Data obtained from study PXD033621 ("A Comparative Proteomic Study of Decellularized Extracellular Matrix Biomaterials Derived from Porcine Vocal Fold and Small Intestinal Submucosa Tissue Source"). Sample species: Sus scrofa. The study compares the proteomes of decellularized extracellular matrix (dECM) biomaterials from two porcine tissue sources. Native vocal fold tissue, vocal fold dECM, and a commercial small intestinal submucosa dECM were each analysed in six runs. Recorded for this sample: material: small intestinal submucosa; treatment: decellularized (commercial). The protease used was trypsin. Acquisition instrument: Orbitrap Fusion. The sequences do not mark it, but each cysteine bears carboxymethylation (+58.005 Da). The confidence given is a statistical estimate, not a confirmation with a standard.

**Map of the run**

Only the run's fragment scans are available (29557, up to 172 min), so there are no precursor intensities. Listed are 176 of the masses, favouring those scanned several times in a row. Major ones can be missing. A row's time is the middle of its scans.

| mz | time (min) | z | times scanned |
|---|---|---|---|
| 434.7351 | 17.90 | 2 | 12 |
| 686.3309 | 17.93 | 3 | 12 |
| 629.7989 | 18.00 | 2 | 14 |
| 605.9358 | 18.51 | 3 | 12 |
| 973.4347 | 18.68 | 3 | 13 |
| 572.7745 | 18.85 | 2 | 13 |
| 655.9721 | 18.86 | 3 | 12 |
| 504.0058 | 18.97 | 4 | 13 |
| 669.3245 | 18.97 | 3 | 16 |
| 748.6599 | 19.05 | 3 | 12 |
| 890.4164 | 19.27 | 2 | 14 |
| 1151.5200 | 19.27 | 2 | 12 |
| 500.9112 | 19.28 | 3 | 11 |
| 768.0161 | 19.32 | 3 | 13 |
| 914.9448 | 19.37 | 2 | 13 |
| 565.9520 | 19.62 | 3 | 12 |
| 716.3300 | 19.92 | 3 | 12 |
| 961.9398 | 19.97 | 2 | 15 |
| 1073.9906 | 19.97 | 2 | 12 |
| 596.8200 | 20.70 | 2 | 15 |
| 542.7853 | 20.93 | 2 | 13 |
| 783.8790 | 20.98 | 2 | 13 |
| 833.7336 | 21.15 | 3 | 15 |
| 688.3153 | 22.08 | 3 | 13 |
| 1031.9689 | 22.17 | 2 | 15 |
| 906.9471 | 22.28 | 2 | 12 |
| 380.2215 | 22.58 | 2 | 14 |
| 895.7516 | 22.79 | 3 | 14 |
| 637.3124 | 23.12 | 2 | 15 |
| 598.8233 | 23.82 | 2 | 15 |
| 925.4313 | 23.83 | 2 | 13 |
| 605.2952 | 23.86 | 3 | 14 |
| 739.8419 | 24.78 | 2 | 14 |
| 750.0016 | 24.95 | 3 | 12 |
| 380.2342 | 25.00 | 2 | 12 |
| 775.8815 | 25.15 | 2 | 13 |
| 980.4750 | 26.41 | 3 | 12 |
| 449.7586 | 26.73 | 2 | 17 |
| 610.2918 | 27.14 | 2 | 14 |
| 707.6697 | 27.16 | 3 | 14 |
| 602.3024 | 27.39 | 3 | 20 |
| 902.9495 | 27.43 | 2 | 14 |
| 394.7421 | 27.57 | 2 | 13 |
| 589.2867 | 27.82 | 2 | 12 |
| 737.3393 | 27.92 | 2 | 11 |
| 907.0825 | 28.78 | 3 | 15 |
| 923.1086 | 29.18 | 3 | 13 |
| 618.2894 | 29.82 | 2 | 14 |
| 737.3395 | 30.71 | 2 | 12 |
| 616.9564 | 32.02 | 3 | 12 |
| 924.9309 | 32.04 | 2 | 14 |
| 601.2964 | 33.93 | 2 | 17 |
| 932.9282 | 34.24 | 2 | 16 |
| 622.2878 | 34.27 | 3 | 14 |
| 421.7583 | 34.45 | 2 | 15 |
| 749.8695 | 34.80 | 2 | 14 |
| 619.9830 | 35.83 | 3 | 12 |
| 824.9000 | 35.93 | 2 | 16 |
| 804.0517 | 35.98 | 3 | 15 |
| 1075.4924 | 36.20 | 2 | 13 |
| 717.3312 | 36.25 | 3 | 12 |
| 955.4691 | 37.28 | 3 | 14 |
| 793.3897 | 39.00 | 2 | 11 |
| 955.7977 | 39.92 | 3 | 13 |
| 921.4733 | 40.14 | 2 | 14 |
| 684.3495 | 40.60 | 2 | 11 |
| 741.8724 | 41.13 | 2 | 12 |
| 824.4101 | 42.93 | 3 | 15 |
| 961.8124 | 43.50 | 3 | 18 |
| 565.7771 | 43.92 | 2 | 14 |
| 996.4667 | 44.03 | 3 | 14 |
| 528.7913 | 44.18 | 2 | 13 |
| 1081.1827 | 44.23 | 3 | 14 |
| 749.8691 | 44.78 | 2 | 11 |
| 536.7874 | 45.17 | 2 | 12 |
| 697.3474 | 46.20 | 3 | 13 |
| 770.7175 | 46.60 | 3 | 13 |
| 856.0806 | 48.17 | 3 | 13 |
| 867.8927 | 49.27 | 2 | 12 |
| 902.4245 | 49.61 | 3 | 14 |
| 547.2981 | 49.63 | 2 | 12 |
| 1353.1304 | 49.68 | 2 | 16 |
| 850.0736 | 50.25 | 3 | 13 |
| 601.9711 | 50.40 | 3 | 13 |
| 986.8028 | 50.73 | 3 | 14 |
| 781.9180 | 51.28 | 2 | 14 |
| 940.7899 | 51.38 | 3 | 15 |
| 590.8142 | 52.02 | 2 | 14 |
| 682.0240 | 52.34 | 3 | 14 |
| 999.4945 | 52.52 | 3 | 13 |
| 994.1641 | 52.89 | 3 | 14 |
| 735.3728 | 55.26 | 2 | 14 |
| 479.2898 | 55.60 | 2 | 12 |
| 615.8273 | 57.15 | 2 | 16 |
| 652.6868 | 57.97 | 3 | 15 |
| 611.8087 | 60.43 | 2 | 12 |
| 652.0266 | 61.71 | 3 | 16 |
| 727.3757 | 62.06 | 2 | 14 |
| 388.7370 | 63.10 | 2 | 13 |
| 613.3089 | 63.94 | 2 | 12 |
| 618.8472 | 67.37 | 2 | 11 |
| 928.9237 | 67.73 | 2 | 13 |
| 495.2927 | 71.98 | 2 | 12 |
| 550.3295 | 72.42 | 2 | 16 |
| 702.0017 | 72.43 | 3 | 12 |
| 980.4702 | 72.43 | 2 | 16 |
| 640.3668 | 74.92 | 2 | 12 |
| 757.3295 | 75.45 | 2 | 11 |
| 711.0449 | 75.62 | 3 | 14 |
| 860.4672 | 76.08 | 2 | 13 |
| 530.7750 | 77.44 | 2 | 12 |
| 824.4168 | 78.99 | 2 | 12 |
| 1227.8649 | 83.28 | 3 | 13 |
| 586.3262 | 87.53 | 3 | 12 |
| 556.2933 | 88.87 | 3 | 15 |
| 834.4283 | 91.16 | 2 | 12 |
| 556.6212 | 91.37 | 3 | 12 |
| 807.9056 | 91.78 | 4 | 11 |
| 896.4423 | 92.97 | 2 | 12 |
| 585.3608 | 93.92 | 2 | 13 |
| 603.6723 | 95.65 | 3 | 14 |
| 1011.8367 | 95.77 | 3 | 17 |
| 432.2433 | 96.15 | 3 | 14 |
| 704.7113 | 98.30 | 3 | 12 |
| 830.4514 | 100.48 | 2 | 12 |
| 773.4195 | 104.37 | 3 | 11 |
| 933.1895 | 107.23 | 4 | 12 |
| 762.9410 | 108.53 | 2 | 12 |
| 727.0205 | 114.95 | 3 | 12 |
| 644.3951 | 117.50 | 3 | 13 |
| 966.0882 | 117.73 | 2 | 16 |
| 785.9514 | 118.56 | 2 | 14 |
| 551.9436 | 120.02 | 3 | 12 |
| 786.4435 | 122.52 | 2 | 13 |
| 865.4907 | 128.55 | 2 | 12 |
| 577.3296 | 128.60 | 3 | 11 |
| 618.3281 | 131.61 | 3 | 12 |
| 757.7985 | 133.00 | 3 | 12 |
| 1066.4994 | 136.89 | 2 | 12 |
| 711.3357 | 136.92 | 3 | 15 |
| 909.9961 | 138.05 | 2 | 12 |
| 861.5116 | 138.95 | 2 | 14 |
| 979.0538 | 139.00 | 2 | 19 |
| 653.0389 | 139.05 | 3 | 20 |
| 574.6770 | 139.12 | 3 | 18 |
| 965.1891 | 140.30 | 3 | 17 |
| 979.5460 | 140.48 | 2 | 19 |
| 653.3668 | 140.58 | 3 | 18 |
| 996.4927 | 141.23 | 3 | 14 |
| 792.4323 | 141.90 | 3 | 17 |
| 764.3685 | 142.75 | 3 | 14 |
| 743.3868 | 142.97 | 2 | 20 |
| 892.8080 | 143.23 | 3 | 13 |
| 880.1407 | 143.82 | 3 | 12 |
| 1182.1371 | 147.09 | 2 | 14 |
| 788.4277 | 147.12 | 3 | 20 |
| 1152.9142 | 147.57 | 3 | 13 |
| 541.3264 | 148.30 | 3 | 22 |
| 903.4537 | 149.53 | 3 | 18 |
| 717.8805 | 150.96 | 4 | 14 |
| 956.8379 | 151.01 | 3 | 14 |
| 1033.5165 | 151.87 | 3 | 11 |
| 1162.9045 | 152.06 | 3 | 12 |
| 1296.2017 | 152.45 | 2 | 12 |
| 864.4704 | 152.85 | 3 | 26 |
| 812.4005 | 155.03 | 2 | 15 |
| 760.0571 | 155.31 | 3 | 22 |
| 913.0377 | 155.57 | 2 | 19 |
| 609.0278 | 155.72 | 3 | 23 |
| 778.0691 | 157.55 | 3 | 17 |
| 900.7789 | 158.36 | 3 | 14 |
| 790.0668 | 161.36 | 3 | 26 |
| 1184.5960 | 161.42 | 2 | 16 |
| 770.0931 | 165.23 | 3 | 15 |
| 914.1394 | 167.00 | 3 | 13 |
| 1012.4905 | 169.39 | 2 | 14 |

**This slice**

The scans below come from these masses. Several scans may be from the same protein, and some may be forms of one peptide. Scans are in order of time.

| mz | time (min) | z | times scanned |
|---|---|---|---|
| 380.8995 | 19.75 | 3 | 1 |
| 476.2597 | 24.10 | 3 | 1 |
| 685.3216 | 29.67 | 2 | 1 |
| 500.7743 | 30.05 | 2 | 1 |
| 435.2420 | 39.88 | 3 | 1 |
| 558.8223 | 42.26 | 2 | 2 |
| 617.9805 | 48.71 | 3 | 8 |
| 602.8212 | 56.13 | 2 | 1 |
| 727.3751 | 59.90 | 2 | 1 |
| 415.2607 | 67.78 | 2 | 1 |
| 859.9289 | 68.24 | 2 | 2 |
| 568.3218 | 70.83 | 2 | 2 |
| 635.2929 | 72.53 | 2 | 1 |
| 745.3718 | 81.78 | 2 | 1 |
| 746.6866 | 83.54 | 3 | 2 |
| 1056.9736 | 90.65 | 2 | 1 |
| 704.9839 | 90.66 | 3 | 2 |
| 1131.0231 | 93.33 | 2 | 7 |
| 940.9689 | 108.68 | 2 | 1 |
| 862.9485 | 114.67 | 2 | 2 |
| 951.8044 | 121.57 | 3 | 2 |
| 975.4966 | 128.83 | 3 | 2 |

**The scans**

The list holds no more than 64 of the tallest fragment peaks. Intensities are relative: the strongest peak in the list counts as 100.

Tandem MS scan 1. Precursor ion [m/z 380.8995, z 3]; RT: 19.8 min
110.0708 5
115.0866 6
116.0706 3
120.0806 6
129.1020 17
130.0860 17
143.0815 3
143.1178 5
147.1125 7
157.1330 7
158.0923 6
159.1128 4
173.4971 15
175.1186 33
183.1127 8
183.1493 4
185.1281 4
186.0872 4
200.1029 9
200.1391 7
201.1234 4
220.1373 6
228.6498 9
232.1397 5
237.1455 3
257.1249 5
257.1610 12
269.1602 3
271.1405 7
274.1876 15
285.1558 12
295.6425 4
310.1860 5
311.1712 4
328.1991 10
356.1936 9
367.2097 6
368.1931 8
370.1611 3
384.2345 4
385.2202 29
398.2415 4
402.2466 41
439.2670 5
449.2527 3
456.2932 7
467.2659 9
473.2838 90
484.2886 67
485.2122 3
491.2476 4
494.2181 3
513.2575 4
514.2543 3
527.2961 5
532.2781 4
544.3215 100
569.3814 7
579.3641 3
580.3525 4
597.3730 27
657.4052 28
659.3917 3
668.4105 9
Rank 1: KAQGVLAAQVR (0.99)
From: Laminin subunit beta-2 (LAMB2, A0A8D0Q8X1)
Identified fragments: 544.3215 = y5, 473.2838 = y4, 484.2886 = b5, 402.2466 = y3, 175.1186 = y1, 385.2202 = b4, 657.4052 = y6, 597.3730 = b6, 274.1876 = y2, 285.1558 = int. QGV, 257.1610 = y2-NH3, 328.1991 = b3, 668.4105 = b7, 467.2659 = b5-NH3, 356.1936 = int. AQGV, 200.1029 = int. AQ, 183.1127 = b2-NH3, 368.1931 = b4-NH3, 200.1391 = b2, 271.1405 = int. AAQ, 456.2932 = a5, 157.1330 = int. LA-CO, 569.3814 = a6, 115.0866 = int. AA-CO, 367.2097 = b4-H2O, 158.0923 = y1-NH3, 527.2961 = y5-NH3, 257.1249 = int. AQG, 310.1860 = b3-H2O, 384.2345 = y3-H2O, 185.1281 = int. LA, 186.0872 = int. QG, 311.1712 = b3-NH3, 398.2415 = int. QGVL, 143.0815 = int. AA, 579.3641 = b6-H2O, 237.1455 = y4^2

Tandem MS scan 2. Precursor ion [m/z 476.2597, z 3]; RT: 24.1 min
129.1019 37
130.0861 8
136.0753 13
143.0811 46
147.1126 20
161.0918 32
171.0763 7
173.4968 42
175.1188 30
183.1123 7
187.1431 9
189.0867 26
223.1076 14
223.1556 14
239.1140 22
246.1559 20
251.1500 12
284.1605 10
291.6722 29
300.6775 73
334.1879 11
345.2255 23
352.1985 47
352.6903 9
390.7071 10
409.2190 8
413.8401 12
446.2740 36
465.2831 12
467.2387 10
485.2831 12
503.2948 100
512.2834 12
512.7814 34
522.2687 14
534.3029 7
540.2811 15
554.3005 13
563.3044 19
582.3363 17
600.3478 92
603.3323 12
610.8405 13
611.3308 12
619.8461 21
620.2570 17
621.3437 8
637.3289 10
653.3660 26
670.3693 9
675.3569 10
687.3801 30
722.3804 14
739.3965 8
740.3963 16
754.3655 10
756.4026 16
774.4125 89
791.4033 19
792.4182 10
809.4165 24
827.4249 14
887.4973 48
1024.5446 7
Rank 1: STITHISSPGTVAR (0.99)
From: Smoothelin (A0A8D0QDF3)
Identified fragments: 503.2948 = y5, 600.3478 = y6, 774.4125 = y8, 300.6775 = y6^2, 887.4973 = y9, 352.1985 = int. ITH, 446.2740 = y4, 512.7814 = y10^2, 161.0918 = a2, 175.1188 = y1, 687.3801 = y7, 291.6722 = y6-H2O^2, 653.3660 = b6, 189.0867 = b2, 809.4165 = b8-H2O, 345.2255 = y3, 239.1140 = int. TH, 619.8461 = y12^2, 246.1559 = y2, 563.3044 = y11^2, 582.3363 = y6-H2O, 756.4026 = y8-H2O, 740.3963 = b7, 540.2811 = b5, 827.4249 = b8, 223.1556 = int. HI-CO, 522.2687 = b5-H2O, 722.3804 = b7-H2O, 554.3005 = y11-H2O^2, 610.8405 = y12-H2O^2, 465.2831 = int. ITHI, 485.2831 = y5-H2O, 251.1500 = int. HI, 512.2834 = a5, 611.3308 = y12-NH3^2, 334.1879 = int. ITH-H2O, 284.1605 = b3-H2O, 670.3693 = y13^2, 171.0763 = b2-H2O, 1024.5446 = y10

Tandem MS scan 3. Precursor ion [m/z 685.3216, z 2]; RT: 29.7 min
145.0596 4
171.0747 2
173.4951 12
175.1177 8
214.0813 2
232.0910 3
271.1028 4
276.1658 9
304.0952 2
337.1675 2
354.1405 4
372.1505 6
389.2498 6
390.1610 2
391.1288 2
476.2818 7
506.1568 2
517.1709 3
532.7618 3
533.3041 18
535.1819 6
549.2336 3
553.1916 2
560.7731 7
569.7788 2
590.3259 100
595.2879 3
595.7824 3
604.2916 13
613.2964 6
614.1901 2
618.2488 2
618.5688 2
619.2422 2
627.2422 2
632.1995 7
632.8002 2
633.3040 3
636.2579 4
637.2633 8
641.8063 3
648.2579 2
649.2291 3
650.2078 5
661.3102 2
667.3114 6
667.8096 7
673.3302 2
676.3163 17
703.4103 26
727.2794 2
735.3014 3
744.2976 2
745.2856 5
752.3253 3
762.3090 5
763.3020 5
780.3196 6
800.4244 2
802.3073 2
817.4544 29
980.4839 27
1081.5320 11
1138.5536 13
Rank 1: SGSGTM(diox)NLGGSLTR (0.90)
From: F-actin-capping protein subunit beta (CAPZB, A0PFK7)
Identified fragments: 590.3259 = y6, 817.4544 = y8, 980.4839 = y9, 703.4103 = y7, 533.3041 = y5, 676.3163 = precursor-H2O^2, 604.2916 = y12-H2O^2, 1138.5536 = y11, 1081.5320 = y10, 276.1658 = y2, 175.1177 = y1, 476.2818 = y4, 560.7731 = y11-H2O^2, 372.1505 = b5-H2O, 780.3196 = b8, 613.2964 = y12^2, 535.1819 = b6-H2O, 389.2498 = y3, 650.2078 = b7-NH3, 762.3090 = b8-H2O, 271.1028 = b4-H2O, 145.0596 = b2, 649.2291 = b7-H2O, 641.8063 = y13^2, 232.0910 = b3, 633.3040 = y13-H2O^2 M+1, 752.3253 = a8, 532.7618 = y10-NH3^2, 553.1916 = b6, 569.7788 = y11^2, 632.8002 = y13-H2O^2, 390.1610 = b5, 214.0813 = b3-H2O, 800.4244 = y8-NH3

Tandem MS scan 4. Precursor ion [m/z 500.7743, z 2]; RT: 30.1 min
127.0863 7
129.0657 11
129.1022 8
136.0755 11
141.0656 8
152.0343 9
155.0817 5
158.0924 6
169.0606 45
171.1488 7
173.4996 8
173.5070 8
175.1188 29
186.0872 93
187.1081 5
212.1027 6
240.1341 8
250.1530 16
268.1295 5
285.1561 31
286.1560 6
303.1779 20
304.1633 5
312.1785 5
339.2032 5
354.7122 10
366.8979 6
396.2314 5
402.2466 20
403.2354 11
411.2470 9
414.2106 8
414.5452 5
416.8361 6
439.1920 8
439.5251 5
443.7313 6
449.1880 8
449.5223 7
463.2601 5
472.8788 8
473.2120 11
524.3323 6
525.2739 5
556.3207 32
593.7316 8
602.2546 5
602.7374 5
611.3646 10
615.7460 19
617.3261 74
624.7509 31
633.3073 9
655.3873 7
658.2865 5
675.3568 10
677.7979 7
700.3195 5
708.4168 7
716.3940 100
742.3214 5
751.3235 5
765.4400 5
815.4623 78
Rank 1: GQVVDVVER (0.99)
From: Laminin subunit beta-2 (LAMB2, A0A8D0Q8X1)
Identified fragments: 716.3940 = y6, 186.0872 = b2, 815.4623 = y7, 617.3261 = y5, 169.0606 = b2-NH3, 285.1561 = b3, 175.1188 = y1, 158.0924 = a2, 304.1633 = y2, 463.2601 = y8-H2O^2, 268.1295 = b3-NH3

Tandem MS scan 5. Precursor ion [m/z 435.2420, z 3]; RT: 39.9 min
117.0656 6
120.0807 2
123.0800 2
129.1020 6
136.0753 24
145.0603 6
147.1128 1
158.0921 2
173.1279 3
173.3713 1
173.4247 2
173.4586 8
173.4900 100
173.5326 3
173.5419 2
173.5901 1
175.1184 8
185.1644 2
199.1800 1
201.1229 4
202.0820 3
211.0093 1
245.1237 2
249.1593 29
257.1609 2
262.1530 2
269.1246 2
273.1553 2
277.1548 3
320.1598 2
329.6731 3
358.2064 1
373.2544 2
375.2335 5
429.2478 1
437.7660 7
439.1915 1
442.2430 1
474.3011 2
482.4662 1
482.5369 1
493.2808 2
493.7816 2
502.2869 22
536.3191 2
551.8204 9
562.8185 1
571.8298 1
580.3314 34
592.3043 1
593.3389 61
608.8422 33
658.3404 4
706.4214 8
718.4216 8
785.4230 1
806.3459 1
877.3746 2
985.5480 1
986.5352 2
Rank 1: SGGVERPFVLSR (0.99)
From: Neutral alpha-glucosidase AB (GANAB, P79403)
Identified fragments: 580.3314 = y10^2, 608.8422 = y11^2, 502.2869 = y8^2, 551.8204 = y9^2, 718.4216 = y6, 175.1184 = y1, 437.7660 = y7^2, 117.0656 = a2, 145.0603 = b2, 375.2335 = y3, 202.0820 = b3, 474.3011 = y4, 262.1530 = y2, 493.7816 = y8-H2O^2 M+1, 120.0807 = immonium F, 245.1237 = y2-NH3, 493.2808 = y8-H2O^2, 986.5352 = y8-NH3, 158.0921 = y1-NH3, 358.2064 = y3-NH3, 442.2430 = int. GVER, 985.5480 = y8-H2O, 429.2478 = y7-NH3^2

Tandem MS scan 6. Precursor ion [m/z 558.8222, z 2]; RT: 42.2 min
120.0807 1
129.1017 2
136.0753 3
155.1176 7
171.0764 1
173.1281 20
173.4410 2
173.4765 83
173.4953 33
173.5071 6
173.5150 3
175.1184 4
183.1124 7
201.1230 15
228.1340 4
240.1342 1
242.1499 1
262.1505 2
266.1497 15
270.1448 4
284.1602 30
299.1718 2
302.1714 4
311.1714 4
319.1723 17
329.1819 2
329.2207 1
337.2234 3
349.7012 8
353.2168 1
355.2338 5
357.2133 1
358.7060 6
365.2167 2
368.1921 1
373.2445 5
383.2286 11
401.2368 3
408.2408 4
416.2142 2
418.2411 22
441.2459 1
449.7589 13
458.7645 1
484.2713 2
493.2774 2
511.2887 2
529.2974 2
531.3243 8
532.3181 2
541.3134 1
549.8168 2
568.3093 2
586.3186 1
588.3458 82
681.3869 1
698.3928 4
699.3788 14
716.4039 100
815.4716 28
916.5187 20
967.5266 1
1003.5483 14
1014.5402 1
Rank 1: LSTVQGIVGSR (0.99)
From: Laminin subunit beta-2 (LAMB2, A0A8D0Q8X1)
Identified fragments: 716.4039 = y7, 588.3458 = y6, 284.1602 = b3-H2O, 815.4716 = y8, 418.2411 = y4, 916.5187 = y9, 173.1281 = a2, 319.1723 = y3, 201.1230 = b2, 1003.5483 = y10, 699.3788 = y7-NH3, 449.7589 = y9-H2O^2, 383.2286 = b4-H2O, 531.3243 = y5, 349.7012 = y7-H2O^2, 183.1124 = b2-H2O, 358.7060 = y7^2, 373.2445 = a4, 175.1184 = y1, 311.1714 = int. TVQ-H2O, 698.3928 = y7-H2O, 228.1340 = int. VQ, 408.2408 = y8^2, 302.1714 = b3, 401.2368 = b4, 329.1819 = int. TVQ, 416.2142 = int. STVQ, 511.2887 = b5-H2O, 549.8168 = precursor-H2O^2, 262.1505 = y2, 529.2974 = b5, 493.2774 = y10-H2O^2, 299.1718 = int. QGI, 568.3093 = b6-H2O, 586.3186 = b6, 357.2133 = int. IVGS, 681.3869 = b7-H2O, 458.7645 = y9^2

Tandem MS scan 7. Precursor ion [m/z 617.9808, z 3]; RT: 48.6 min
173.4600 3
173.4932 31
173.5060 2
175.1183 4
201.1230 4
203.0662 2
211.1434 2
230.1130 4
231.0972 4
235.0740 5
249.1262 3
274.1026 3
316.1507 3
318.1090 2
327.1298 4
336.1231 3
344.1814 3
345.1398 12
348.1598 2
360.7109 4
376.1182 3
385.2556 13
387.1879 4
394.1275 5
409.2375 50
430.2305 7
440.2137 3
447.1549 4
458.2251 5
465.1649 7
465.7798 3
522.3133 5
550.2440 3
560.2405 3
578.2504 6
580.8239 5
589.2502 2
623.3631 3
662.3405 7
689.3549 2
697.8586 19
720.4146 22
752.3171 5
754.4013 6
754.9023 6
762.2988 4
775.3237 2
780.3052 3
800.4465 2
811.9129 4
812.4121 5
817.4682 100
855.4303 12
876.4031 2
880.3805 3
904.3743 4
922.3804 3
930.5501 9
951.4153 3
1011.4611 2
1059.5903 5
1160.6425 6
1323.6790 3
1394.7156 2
Rank 1: no reliable match

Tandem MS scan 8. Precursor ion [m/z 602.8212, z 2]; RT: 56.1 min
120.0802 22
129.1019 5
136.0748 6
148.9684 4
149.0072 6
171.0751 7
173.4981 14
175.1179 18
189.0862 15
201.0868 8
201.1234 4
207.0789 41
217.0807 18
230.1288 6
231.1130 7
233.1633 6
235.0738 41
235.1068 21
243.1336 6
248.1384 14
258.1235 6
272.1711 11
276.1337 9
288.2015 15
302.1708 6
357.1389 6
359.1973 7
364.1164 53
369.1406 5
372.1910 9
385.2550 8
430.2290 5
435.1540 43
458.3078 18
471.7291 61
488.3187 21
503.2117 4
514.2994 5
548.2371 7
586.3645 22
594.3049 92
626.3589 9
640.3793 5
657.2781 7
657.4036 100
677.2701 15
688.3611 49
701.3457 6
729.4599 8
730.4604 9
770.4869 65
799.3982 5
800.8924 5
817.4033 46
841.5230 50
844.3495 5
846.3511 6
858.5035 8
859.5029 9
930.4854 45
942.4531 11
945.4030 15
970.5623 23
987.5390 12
Rank 1: M(diox)AEAIAQGLIR (0.85) / none of these (0.15)
From: Pyrroline-5-carboxylate reductase (PYCR3, A0A8D0PAM0)
Identified fragments: 657.4036 = y6, 594.3049 = precursor-NH3^2, 770.4869 = y7, 364.1164 = b3, 841.5230 = y8, 435.1540 = b4, 235.0738 = b2, 207.0789 = a2, 970.5623 = y9, 586.3645 = y5, 458.3078 = y4, 175.1179 = y1, 288.2015 = y2, 201.0868 = int. AE, 548.2371 = b5, 640.3793 = y6-NH3

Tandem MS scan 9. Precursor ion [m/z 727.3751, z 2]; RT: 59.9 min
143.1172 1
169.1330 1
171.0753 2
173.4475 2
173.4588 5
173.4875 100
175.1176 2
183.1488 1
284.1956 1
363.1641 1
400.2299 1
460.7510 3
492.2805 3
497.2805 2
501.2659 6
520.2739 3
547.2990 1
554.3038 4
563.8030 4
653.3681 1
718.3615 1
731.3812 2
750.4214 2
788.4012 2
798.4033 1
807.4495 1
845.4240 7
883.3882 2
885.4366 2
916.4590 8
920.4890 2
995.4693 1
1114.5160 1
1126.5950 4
Rank 1: EPTPLAGGPSPFQR (0.99)
From: Smoothelin (A0A8D0QDF3)
Identified fragments: 916.4590 = y9, 845.4240 = y8, 563.8030 = y11^2, 1126.5950 = y11, 520.2739 = b5-H2O, 788.4012 = y7, 731.3812 = y6, 175.1176 = y1, 718.3615 = precursor-H2O^2, 547.2990 = y4

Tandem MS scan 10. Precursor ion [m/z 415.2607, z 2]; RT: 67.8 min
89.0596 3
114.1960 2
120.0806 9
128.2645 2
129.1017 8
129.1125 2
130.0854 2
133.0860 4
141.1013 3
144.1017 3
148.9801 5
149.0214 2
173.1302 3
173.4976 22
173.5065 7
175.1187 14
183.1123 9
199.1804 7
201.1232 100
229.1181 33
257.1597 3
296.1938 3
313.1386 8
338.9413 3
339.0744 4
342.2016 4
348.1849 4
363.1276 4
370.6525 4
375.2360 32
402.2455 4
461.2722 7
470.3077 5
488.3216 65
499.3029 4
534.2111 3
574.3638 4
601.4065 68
Rank 1: DLLLTVR (0.80) / none of these (0.20)
From: Fibulin-1 (A0A480HZK3), if the peptide is right
Identified fragments: 201.1232 = a2, 601.4065 = y5, 488.3216 = y4, 229.1181 = b2, 375.2360 = y3, 175.1187 = y1, 470.3077 = y4-H2O, 342.2016 = b3, 257.1597 = y2-NH3, 129.1125 = immonium R

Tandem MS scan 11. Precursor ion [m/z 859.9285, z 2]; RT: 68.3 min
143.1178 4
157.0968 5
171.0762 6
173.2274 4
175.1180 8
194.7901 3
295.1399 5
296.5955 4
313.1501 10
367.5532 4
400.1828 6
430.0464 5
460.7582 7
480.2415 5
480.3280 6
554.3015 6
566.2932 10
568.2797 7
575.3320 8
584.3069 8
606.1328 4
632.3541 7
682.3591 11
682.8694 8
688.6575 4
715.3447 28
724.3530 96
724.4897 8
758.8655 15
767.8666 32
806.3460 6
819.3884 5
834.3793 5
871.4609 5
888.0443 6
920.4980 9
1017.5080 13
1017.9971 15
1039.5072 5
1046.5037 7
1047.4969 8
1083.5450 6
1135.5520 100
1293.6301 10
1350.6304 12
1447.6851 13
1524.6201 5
Rank 1: LASPGGTPSW(diox)TGPGFVR (0.85) / none of these (0.15)
From: Laminin subunit beta-2 (LAMB2, A0A8D0Q8X1)
Identified fragments: 1135.5520 = y10, 724.3530 = y14^2, 767.8666 = y15^2, 715.3447 = y14-H2O^2, 758.8655 = y15-H2O^2, 1447.6851 = y14, 1350.6304 = y13, 313.1501 = int. ASPG, 1293.6301 = y12, 566.2932 = b7-H2O, 175.1180 = y1, 575.3320 = y5, 584.3069 = b7, 632.3541 = y6, 568.2797 = y10^2

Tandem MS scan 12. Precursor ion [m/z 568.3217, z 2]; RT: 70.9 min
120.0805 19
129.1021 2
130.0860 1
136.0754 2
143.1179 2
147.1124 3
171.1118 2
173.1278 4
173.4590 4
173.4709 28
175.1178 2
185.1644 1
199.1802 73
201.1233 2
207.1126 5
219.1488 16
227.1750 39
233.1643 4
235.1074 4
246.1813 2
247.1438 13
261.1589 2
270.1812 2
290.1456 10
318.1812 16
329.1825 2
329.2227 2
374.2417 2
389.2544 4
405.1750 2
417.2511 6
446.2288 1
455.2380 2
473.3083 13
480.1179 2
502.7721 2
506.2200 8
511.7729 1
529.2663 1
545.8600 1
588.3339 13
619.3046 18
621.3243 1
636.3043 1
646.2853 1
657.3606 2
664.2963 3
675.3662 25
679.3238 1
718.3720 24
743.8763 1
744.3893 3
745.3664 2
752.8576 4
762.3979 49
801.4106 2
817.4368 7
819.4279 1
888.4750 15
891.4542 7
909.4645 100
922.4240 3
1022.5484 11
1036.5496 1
Rank 1: ILFSSN(deam)GGIVK (0.99)
From: Polypyrimidine tract-binding protein 1 (PTBP1, Q29099)
Identified fragments: 909.4645 = y9, 199.1802 = a2, 762.3979 = y8, 227.1750 = b2, 675.3662 = y7, 120.0805 = immonium F, 473.3083 = y5, 588.3339 = y6, 1022.5484 = y10, 891.4542 = y9-H2O, 207.1126 = int. FS-CO, 233.1643 = int. LF-CO, 235.1074 = int. FS, 147.1124 = y1, 744.3893 = y8-H2O, 246.1813 = y2, 143.1179 = int. GI-CO, 374.2417 = b3, 329.1825 = y7-H2O^2, 657.3606 = y7-H2O, 270.1812 = int. GIV, 261.1589 = int. LF, 455.2380 = y9^2, 502.7721 = y10-H2O^2, 171.1118 = int. GI, 129.1021 = y1-H2O, 745.3664 = y8-NH3, 446.2288 = y9-H2O^2, 130.0860 = y1-NH3, 511.7729 = y10^2

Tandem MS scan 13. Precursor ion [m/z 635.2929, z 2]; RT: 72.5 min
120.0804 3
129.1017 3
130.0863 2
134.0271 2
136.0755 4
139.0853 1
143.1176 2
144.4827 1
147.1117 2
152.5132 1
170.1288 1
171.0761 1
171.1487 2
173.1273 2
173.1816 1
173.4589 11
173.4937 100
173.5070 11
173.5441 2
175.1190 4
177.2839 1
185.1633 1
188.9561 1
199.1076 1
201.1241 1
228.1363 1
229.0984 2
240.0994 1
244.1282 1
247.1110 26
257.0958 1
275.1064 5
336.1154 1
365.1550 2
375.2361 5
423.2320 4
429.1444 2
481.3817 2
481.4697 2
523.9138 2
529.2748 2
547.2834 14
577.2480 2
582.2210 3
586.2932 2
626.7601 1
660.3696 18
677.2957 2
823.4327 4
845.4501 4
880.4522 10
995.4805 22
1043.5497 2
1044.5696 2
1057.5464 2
Rank 1: CLDGYIGDSIR (0.99)
From: Laminin subunit alpha-4 (A0A8D0VTD4)
Identified fragments: 247.1110 = a2, 995.4805 = y9, 660.3696 = y6, 547.2834 = y5, 880.4522 = y8, 375.2361 = y3, 275.1064 = b2, 823.4327 = y7, 175.1190 = y1, 136.0755 = immonium Y, 134.0271 = a1, 429.1444 = b4-H2O, 529.2748 = y5-H2O, 257.0958 = b2-H2O

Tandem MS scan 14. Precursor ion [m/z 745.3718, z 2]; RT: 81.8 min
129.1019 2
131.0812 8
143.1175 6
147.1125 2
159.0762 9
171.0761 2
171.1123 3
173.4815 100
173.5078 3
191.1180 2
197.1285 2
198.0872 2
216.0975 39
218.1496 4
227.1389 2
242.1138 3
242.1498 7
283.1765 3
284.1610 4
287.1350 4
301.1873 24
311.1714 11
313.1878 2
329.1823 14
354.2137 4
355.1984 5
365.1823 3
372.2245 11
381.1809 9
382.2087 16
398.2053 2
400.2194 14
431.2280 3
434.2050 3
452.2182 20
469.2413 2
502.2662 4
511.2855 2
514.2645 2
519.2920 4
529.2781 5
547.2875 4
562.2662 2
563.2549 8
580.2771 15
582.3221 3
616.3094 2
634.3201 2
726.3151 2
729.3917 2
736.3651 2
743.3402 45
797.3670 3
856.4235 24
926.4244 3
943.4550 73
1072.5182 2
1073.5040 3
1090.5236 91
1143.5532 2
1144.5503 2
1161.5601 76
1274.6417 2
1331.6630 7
Rank 1: SAGLAFSLYQAM(diox)AK (0.90)
From: Serpin H1 (A0A480U2E1)
Identified fragments: 1090.5236 = y9, 1161.5601 = y10, 943.4550 = y8, 743.3402 = y6, 216.0975 = b3, 301.1873 = a4, 856.4235 = y7, 452.2182 = y4, 382.2087 = b5-H2O, 580.2771 = y5, 329.1823 = b4, 400.2194 = b5, 372.2245 = a5, 311.1714 = b4-H2O, 159.0762 = b2, 381.1809 = y3, 131.0812 = a2, 563.2549 = y5-NH3, 242.1498 = int. AGL, 1331.6630 = y12, 143.1175 = int. GL-CO, 529.2781 = b6-H2O, 519.2920 = a6, 218.1496 = y2, 547.2875 = b6, 1073.5040 = y9-NH3, 171.1123 = int. GL, 926.4244 = y8-NH3, 434.2050 = y4-H2O, 729.3917 = b8-H2O, 1274.6417 = y11, 1072.5182 = y9-H2O, 634.3201 = b7, 198.0872 = b3-H2O, 313.1878 = int. AGLA, 1144.5503 = y10-H2O M+1, 147.1125 = y1, 726.3151 = y6-NH3, 736.3651 = precursor-H2O^2, 129.1019 = y1-H2O, 616.3094 = b7-H2O, 1143.5532 = y10-H2O

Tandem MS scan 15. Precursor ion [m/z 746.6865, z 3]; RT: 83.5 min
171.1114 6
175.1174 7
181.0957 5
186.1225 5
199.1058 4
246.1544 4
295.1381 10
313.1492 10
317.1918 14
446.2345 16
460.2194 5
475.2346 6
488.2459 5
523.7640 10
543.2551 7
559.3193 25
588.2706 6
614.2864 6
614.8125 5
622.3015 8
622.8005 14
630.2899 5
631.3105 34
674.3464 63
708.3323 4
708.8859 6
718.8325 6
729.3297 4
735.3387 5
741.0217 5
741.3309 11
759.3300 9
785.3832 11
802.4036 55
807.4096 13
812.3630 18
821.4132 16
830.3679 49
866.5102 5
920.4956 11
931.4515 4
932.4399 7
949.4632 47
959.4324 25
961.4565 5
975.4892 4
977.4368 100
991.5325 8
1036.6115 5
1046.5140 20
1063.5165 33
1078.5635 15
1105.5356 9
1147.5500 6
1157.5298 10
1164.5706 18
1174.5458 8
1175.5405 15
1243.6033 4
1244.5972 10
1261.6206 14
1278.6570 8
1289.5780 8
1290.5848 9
Rank 1: ELYHSEAFPTNFQDLEAAR (0.99)
From: a variant or close relative of Serpin domain-containing protein (LOC396684, F1SCC7)
Identified fragments: 977.4368 = b8, 674.3464 = y6, 802.4036 = y7, 830.3679 = b7, 949.4632 = y8, 631.3105 = y11^2, 1063.5165 = y9, 959.4324 = b8-H2O, 559.3193 = y5, 812.3630 = b7-H2O, 1164.5706 = y10, 446.2345 = y4, 1175.5405 = b10, 622.8005 = y11-NH3^2, 1261.6206 = y11, 317.1918 = y3, 785.3832 = y7-NH3, 313.1492 = int. PTN, 1157.5298 = b10-H2O, 1244.5972 = y11-NH3, 295.1381 = int. PTN-H2O, 759.3300 = b6, 1290.5848 = b11 M+1, 1289.5780 = b11, 622.3015 = y11-H2O^2, 175.1174 = y1, 543.2551 = b4, 932.4399 = y8-NH3, 718.8325 = b12^2, 475.2346 = y8^2, 588.2706 = b10^2, 181.0957 = int. PT-H2O, 630.2899 = b5, 460.2194 = int. FPTN, 199.1058 = int. PT, 1243.6033 = y11-H2O, 931.4515 = y8-H2O, 246.1544 = y2
Probable second peptide in the scan: AVGHLDDLPGALSALSDLHAHK (3+, m/z 746.39): 171.1114 = b2, 708.3323 = b7, 807.4096 = y7, 821.4132 = b8, 920.4956 = y8, 975.4892 = b10, 991.5325 = y9, 1078.5635 = y10

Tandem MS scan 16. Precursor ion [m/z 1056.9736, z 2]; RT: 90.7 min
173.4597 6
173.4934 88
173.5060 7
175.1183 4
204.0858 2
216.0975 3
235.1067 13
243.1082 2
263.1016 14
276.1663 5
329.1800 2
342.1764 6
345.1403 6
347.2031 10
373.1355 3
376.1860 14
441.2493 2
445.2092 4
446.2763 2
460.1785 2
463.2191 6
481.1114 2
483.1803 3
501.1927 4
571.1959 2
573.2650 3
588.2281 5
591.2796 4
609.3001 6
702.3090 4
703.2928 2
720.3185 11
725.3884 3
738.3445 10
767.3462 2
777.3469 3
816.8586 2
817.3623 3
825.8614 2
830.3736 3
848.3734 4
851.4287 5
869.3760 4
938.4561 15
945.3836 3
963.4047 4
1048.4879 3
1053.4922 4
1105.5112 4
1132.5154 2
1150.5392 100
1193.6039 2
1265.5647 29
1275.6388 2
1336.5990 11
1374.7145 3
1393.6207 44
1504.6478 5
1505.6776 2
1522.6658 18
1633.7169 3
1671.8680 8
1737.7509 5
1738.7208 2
Rank 1: DFLSQEGADPDSIEM(diox)VATR (0.90)
From: Laminin subunit beta-2 (LAMB2, A0A8D0Q8X1)
Identified fragments: 1150.5392 = y10, 1393.6207 = y13, 1265.5647 = y11, 1522.6658 = y14, 938.4561 = y8, 263.1016 = b2, 376.1860 = b3, 235.1067 = a2, 1336.5990 = y12, 720.3185 = b6, 347.2031 = y3, 738.3445 = y6, 609.3001 = y5, 463.2191 = b4, 345.1403 = int. SQE, 1504.6478 = b14, 1737.7509 = y16, 851.4287 = y7, 276.1663 = y2, 702.3090 = b6-H2O, 1053.4922 = y9, 591.2796 = b5, 445.2092 = b4-H2O, 963.4047 = b9, 848.3734 = b8, 175.1183 = y1, 869.3760 = y16^2, 216.0975 = int. SQ, 373.1355 = int. EGAD, 1633.7169 = y15-NH3, 573.2650 = b5-H2O, 830.3736 = b8-H2O, 945.3836 = b9-H2O, 817.3623 = y15-NH3^2, 777.3469 = b7, 816.8586 = y15-H2O^2, 1132.5154 = y10-H2O, 329.1800 = int. LSQ, 703.2928 = b6-NH3, 446.2763 = y4, 825.8614 = y15^2

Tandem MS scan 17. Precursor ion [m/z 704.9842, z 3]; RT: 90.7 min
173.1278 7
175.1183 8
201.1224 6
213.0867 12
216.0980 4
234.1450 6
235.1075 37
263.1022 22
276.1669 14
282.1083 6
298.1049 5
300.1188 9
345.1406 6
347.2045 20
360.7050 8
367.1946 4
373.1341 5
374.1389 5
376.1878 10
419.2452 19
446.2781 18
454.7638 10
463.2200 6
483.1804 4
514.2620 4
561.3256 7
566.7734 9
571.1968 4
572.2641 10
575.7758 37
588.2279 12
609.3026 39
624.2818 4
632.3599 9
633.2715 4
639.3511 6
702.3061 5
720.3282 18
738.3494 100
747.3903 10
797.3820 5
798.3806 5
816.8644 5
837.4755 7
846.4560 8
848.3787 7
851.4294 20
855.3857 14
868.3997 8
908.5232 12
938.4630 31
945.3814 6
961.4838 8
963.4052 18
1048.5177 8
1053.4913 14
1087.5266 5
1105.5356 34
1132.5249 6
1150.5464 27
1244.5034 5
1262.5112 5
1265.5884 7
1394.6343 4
The same neutral mass as scan 16, at another charge and at about the same time. Recurring here: scan 16's y3, y4, y5, y6, y7, y8, y9 and y10.
Rank 1: DFLSQEGADPDSIEM(diox)VATR (0.90)
From: Laminin subunit beta-2 (LAMB2, A0A8D0Q8X1)
Identified fragments: 738.3494 = y6, 609.3026 = y5, 575.7758 = y10^2, 235.1075 = a2, 938.4630 = y8, 1150.5464 = y10, 263.1022 = b2, 851.4294 = y7, 347.2045 = y3, 446.2781 = y4, 720.3282 = b6, 963.4052 = b9, 276.1669 = y2, 1053.4913 = y9, 213.0867 = int. DP, 376.1878 = b3, 300.1188 = int. PDS, 566.7734 = y10-H2O^2, 175.1183 = y1, 848.3787 = b8, 173.1278 = int. LS-CO, 463.2200 = b4, 282.1083 = int. PDS-H2O, 1132.5249 = y10-H2O, 201.1224 = int. LS, 345.1406 = int. SQE, 702.3061 = b6-H2O, 1262.5112 = b12, 1244.5034 = b12-H2O, 373.1341 = int. EGAD, 816.8644 = y15-H2O^2, 216.0980 = int. SQ, 624.2818 = y11-H2O^2

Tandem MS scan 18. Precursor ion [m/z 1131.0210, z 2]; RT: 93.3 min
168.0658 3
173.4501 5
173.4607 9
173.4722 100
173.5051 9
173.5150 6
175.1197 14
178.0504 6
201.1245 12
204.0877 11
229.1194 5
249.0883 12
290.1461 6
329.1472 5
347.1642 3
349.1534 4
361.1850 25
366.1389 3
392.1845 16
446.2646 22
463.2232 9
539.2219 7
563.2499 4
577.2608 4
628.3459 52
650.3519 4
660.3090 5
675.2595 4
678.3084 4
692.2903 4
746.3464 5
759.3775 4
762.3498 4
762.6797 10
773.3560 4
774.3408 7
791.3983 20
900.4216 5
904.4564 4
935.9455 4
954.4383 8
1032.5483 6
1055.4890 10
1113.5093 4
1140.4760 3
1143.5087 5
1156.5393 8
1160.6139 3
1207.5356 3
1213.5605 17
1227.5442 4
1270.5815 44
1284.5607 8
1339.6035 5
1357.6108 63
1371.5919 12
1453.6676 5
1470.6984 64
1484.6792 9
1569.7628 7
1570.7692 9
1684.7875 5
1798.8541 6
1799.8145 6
Rank 1: no reliable match

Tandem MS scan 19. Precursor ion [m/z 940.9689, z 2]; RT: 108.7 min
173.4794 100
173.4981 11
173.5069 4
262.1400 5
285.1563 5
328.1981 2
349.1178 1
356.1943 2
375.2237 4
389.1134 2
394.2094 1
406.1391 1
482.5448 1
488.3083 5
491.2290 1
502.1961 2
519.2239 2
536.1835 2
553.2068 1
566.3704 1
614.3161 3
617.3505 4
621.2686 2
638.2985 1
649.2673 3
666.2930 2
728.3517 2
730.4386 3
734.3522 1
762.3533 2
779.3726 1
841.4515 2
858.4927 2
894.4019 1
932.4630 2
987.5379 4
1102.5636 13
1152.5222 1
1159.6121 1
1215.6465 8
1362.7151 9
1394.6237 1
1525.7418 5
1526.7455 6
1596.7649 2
Rank 1: LGNAM(diox)FIDEQLELLDK (0.90)
From: a variant or close relative of Serpin domain-containing protein (LOC396684, F1SCC7)
Identified fragments: 1102.5636 = y9, 1362.7151 = y11, 1215.6465 = y10, 1526.7455 = y12 M+1, 1525.7418 = y12, 488.3083 = y4, 285.1563 = b3, 262.1400 = y2, 987.5379 = y8, 375.2237 = y3, 617.3505 = y5, 649.2673 = b6-NH3, 730.4386 = y6, 356.1943 = b4, 519.2239 = b5, 666.2930 = b6, 858.4927 = y7, 762.3533 = b7-NH3, 328.1981 = a4, 932.4630 = precursor-NH3^2, 502.1961 = b5-NH3, 349.1178 = int. NAM(diox), 406.1391 = int. GNAM(diox), 779.3726 = b7, 638.2985 = a6, 894.4019 = b8, 491.2290 = a5

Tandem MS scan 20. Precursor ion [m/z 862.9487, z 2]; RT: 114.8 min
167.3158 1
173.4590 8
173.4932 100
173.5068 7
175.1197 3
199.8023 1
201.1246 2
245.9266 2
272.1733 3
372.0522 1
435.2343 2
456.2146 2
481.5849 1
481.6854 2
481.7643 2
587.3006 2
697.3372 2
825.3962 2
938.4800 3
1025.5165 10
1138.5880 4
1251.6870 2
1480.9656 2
Rank 1: SLSDALISLQM(diox)VYPR (0.90)
From: Nck-associated protein 1 (NCKAP1, A0A8D1MVJ5)
Identified fragments: 1025.5165 = y8, 1138.5880 = y9, 938.4800 = y7, 272.1733 = y2, 175.1197 = y1, 825.3962 = y6, 456.2146 = b5-H2O, 1251.6870 = y10, 587.3006 = b6, 201.1246 = b2, 435.2343 = y3, 697.3372 = y5

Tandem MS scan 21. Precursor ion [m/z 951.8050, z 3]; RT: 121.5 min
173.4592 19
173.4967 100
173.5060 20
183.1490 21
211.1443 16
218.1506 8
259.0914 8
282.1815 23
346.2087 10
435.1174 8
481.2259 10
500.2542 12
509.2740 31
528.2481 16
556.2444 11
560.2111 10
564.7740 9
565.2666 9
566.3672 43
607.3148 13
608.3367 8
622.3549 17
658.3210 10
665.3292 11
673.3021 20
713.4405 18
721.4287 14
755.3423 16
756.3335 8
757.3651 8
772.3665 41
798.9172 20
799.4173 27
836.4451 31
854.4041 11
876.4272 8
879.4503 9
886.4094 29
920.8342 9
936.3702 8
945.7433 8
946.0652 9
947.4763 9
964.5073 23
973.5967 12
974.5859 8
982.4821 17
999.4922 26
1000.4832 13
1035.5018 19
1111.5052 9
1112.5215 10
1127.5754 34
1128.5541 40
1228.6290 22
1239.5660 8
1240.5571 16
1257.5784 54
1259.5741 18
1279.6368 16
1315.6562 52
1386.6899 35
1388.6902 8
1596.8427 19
Rank 1: NP(ox)NAM(ox)LVNLEEPLASTYQDVLYQAK (0.70) / none of these (0.30)
From: Ras GTPase-activating-like protein IQGAP1 (ZNF774, A0A8D1QUC7), if the peptide is right
Identified fragments: 1257.5784 = b11, 1315.6562 = y11, 772.3665 = b7, 1386.6899 = y12, 1127.5754 = y9, 836.4451 = y7, 509.2740 = y4, 886.4094 = b8, 799.4173 = y14^2 M+1, 999.4922 = b9, 282.1815 = int. PLA, 964.5073 = y8, 1228.6290 = y10, 183.1490 = int. PL-CO, 673.3021 = b6, 798.9172 = y14^2, 1596.8427 = y14, 622.3549 = y5, 1240.5571 = b11-NH3, 755.3423 = b7-NH3, 211.1443 = int. PL, 721.4287 = y6, 560.2111 = b5, 658.3210 = y11^2, 346.2087 = y3, 947.4763 = y8-NH3, 1111.5052 = b10-NH3, 218.1506 = y2, 1239.5660 = b11-H2O, 259.0914 = int. EE

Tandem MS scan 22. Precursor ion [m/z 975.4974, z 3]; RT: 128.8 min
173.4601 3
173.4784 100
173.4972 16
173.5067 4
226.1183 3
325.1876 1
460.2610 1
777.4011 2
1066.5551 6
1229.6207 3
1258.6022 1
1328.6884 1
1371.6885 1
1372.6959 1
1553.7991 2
Rank 1: TVLELM(diox)NPEAQLPQVYPFAAELYQK (0.35) / none of these (0.65)
From: Ras GTPase-activating-like protein IQGAP1 (ZNF774, A0A8D1QUC7), if the peptide is right
Identified fragments: 1066.5551 = y9, 1229.6207 = y10, 1553.7991 = y13, 777.4011 = y13^2, 1258.6022 = b11, 1372.6959 = b12 M+1, 1371.6885 = b12, 1328.6884 = y11

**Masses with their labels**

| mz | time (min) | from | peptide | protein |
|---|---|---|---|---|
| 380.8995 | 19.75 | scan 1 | KAQGVLAAQVR | LAMB2 |
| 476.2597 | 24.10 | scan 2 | STITHISSPGTVAR | Smoothelin (A0A8D0QDF3) |
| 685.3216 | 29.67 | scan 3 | SGSGTM(diox)NLGGSLTR | CAPZB |
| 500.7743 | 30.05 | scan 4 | GQVVDVVER | LAMB2 |
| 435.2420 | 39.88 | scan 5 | SGGVERPFVLSR | GANAB |
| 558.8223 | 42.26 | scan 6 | LSTVQGIVGSR | LAMB2 |
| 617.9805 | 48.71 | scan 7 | unknown | - |
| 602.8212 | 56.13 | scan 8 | M(diox)AEAIAQGLIR | PYCR3 |
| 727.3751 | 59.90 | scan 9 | EPTPLAGGPSPFQR | Smoothelin (A0A8D0QDF3) |
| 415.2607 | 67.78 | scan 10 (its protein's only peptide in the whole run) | DLLLTVR (uncertain) | Fibulin-1 (A0A480HZK3), if the peptide is right (rests on one peptide) |
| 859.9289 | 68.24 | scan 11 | LASPGGTPSW(diox)TGPGFVR | LAMB2 |
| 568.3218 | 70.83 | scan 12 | ILFSSN(deam)GGIVK | PTBP1 |
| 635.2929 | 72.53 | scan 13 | CLDGYIGDSIR | Laminin subunit alpha-4 (A0A8D0VTD4) |
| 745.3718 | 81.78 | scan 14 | SAGLAFSLYQAM(diox)AK | Serpin H1 (A0A480U2E1) |
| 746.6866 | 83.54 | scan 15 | ELYHSEAFPTNFQDLEAAR | a variant or close relative of Serpin domain-containing protein (F1SCC7) |
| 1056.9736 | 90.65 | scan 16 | DFLSQEGADPDSIEM(diox)VATR | LAMB2 |
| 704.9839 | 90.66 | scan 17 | DFLSQEGADPDSIEM(diox)VATR | LAMB2 |
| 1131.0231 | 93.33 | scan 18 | unknown | - |
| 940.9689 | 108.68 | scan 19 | LGNAM(diox)FIDEQLELLDK | a variant or close relative of Serpin domain-containing protein (F1SCC7) |
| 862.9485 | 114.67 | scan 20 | SLSDALISLQM(diox)VYPR | NCKAP1 |
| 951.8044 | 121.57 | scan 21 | NP(ox)NAM(ox)LVNLEEPLASTYQDVLYQAK (uncertain) | ZNF774, if the peptide is right |
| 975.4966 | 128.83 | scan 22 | TVLELM(diox)NPEAQLPQVYPFAAELYQK (only a guess) | ZNF774, if the peptide is right |

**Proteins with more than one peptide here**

- Scans 1, 4, 6, 11, 16 and 17: 5 peptides of Laminin subunit beta-2 (LAMB2, A0A8D0Q8X1). These scans cover residues 659-684, 1326-1336, 1609-1627 and 1808-1818 of its 1886 residues.
- Scans 2 and 9: 2 peptides of Smoothelin (A0A8D0QDF3). These scans cover residues 313-326 and 505-518 of its 943 residues.
- Scans 15 and 19: 2 peptides of Serpin domain-containing protein (LOC396684, F1SCC7) or of its close relatives.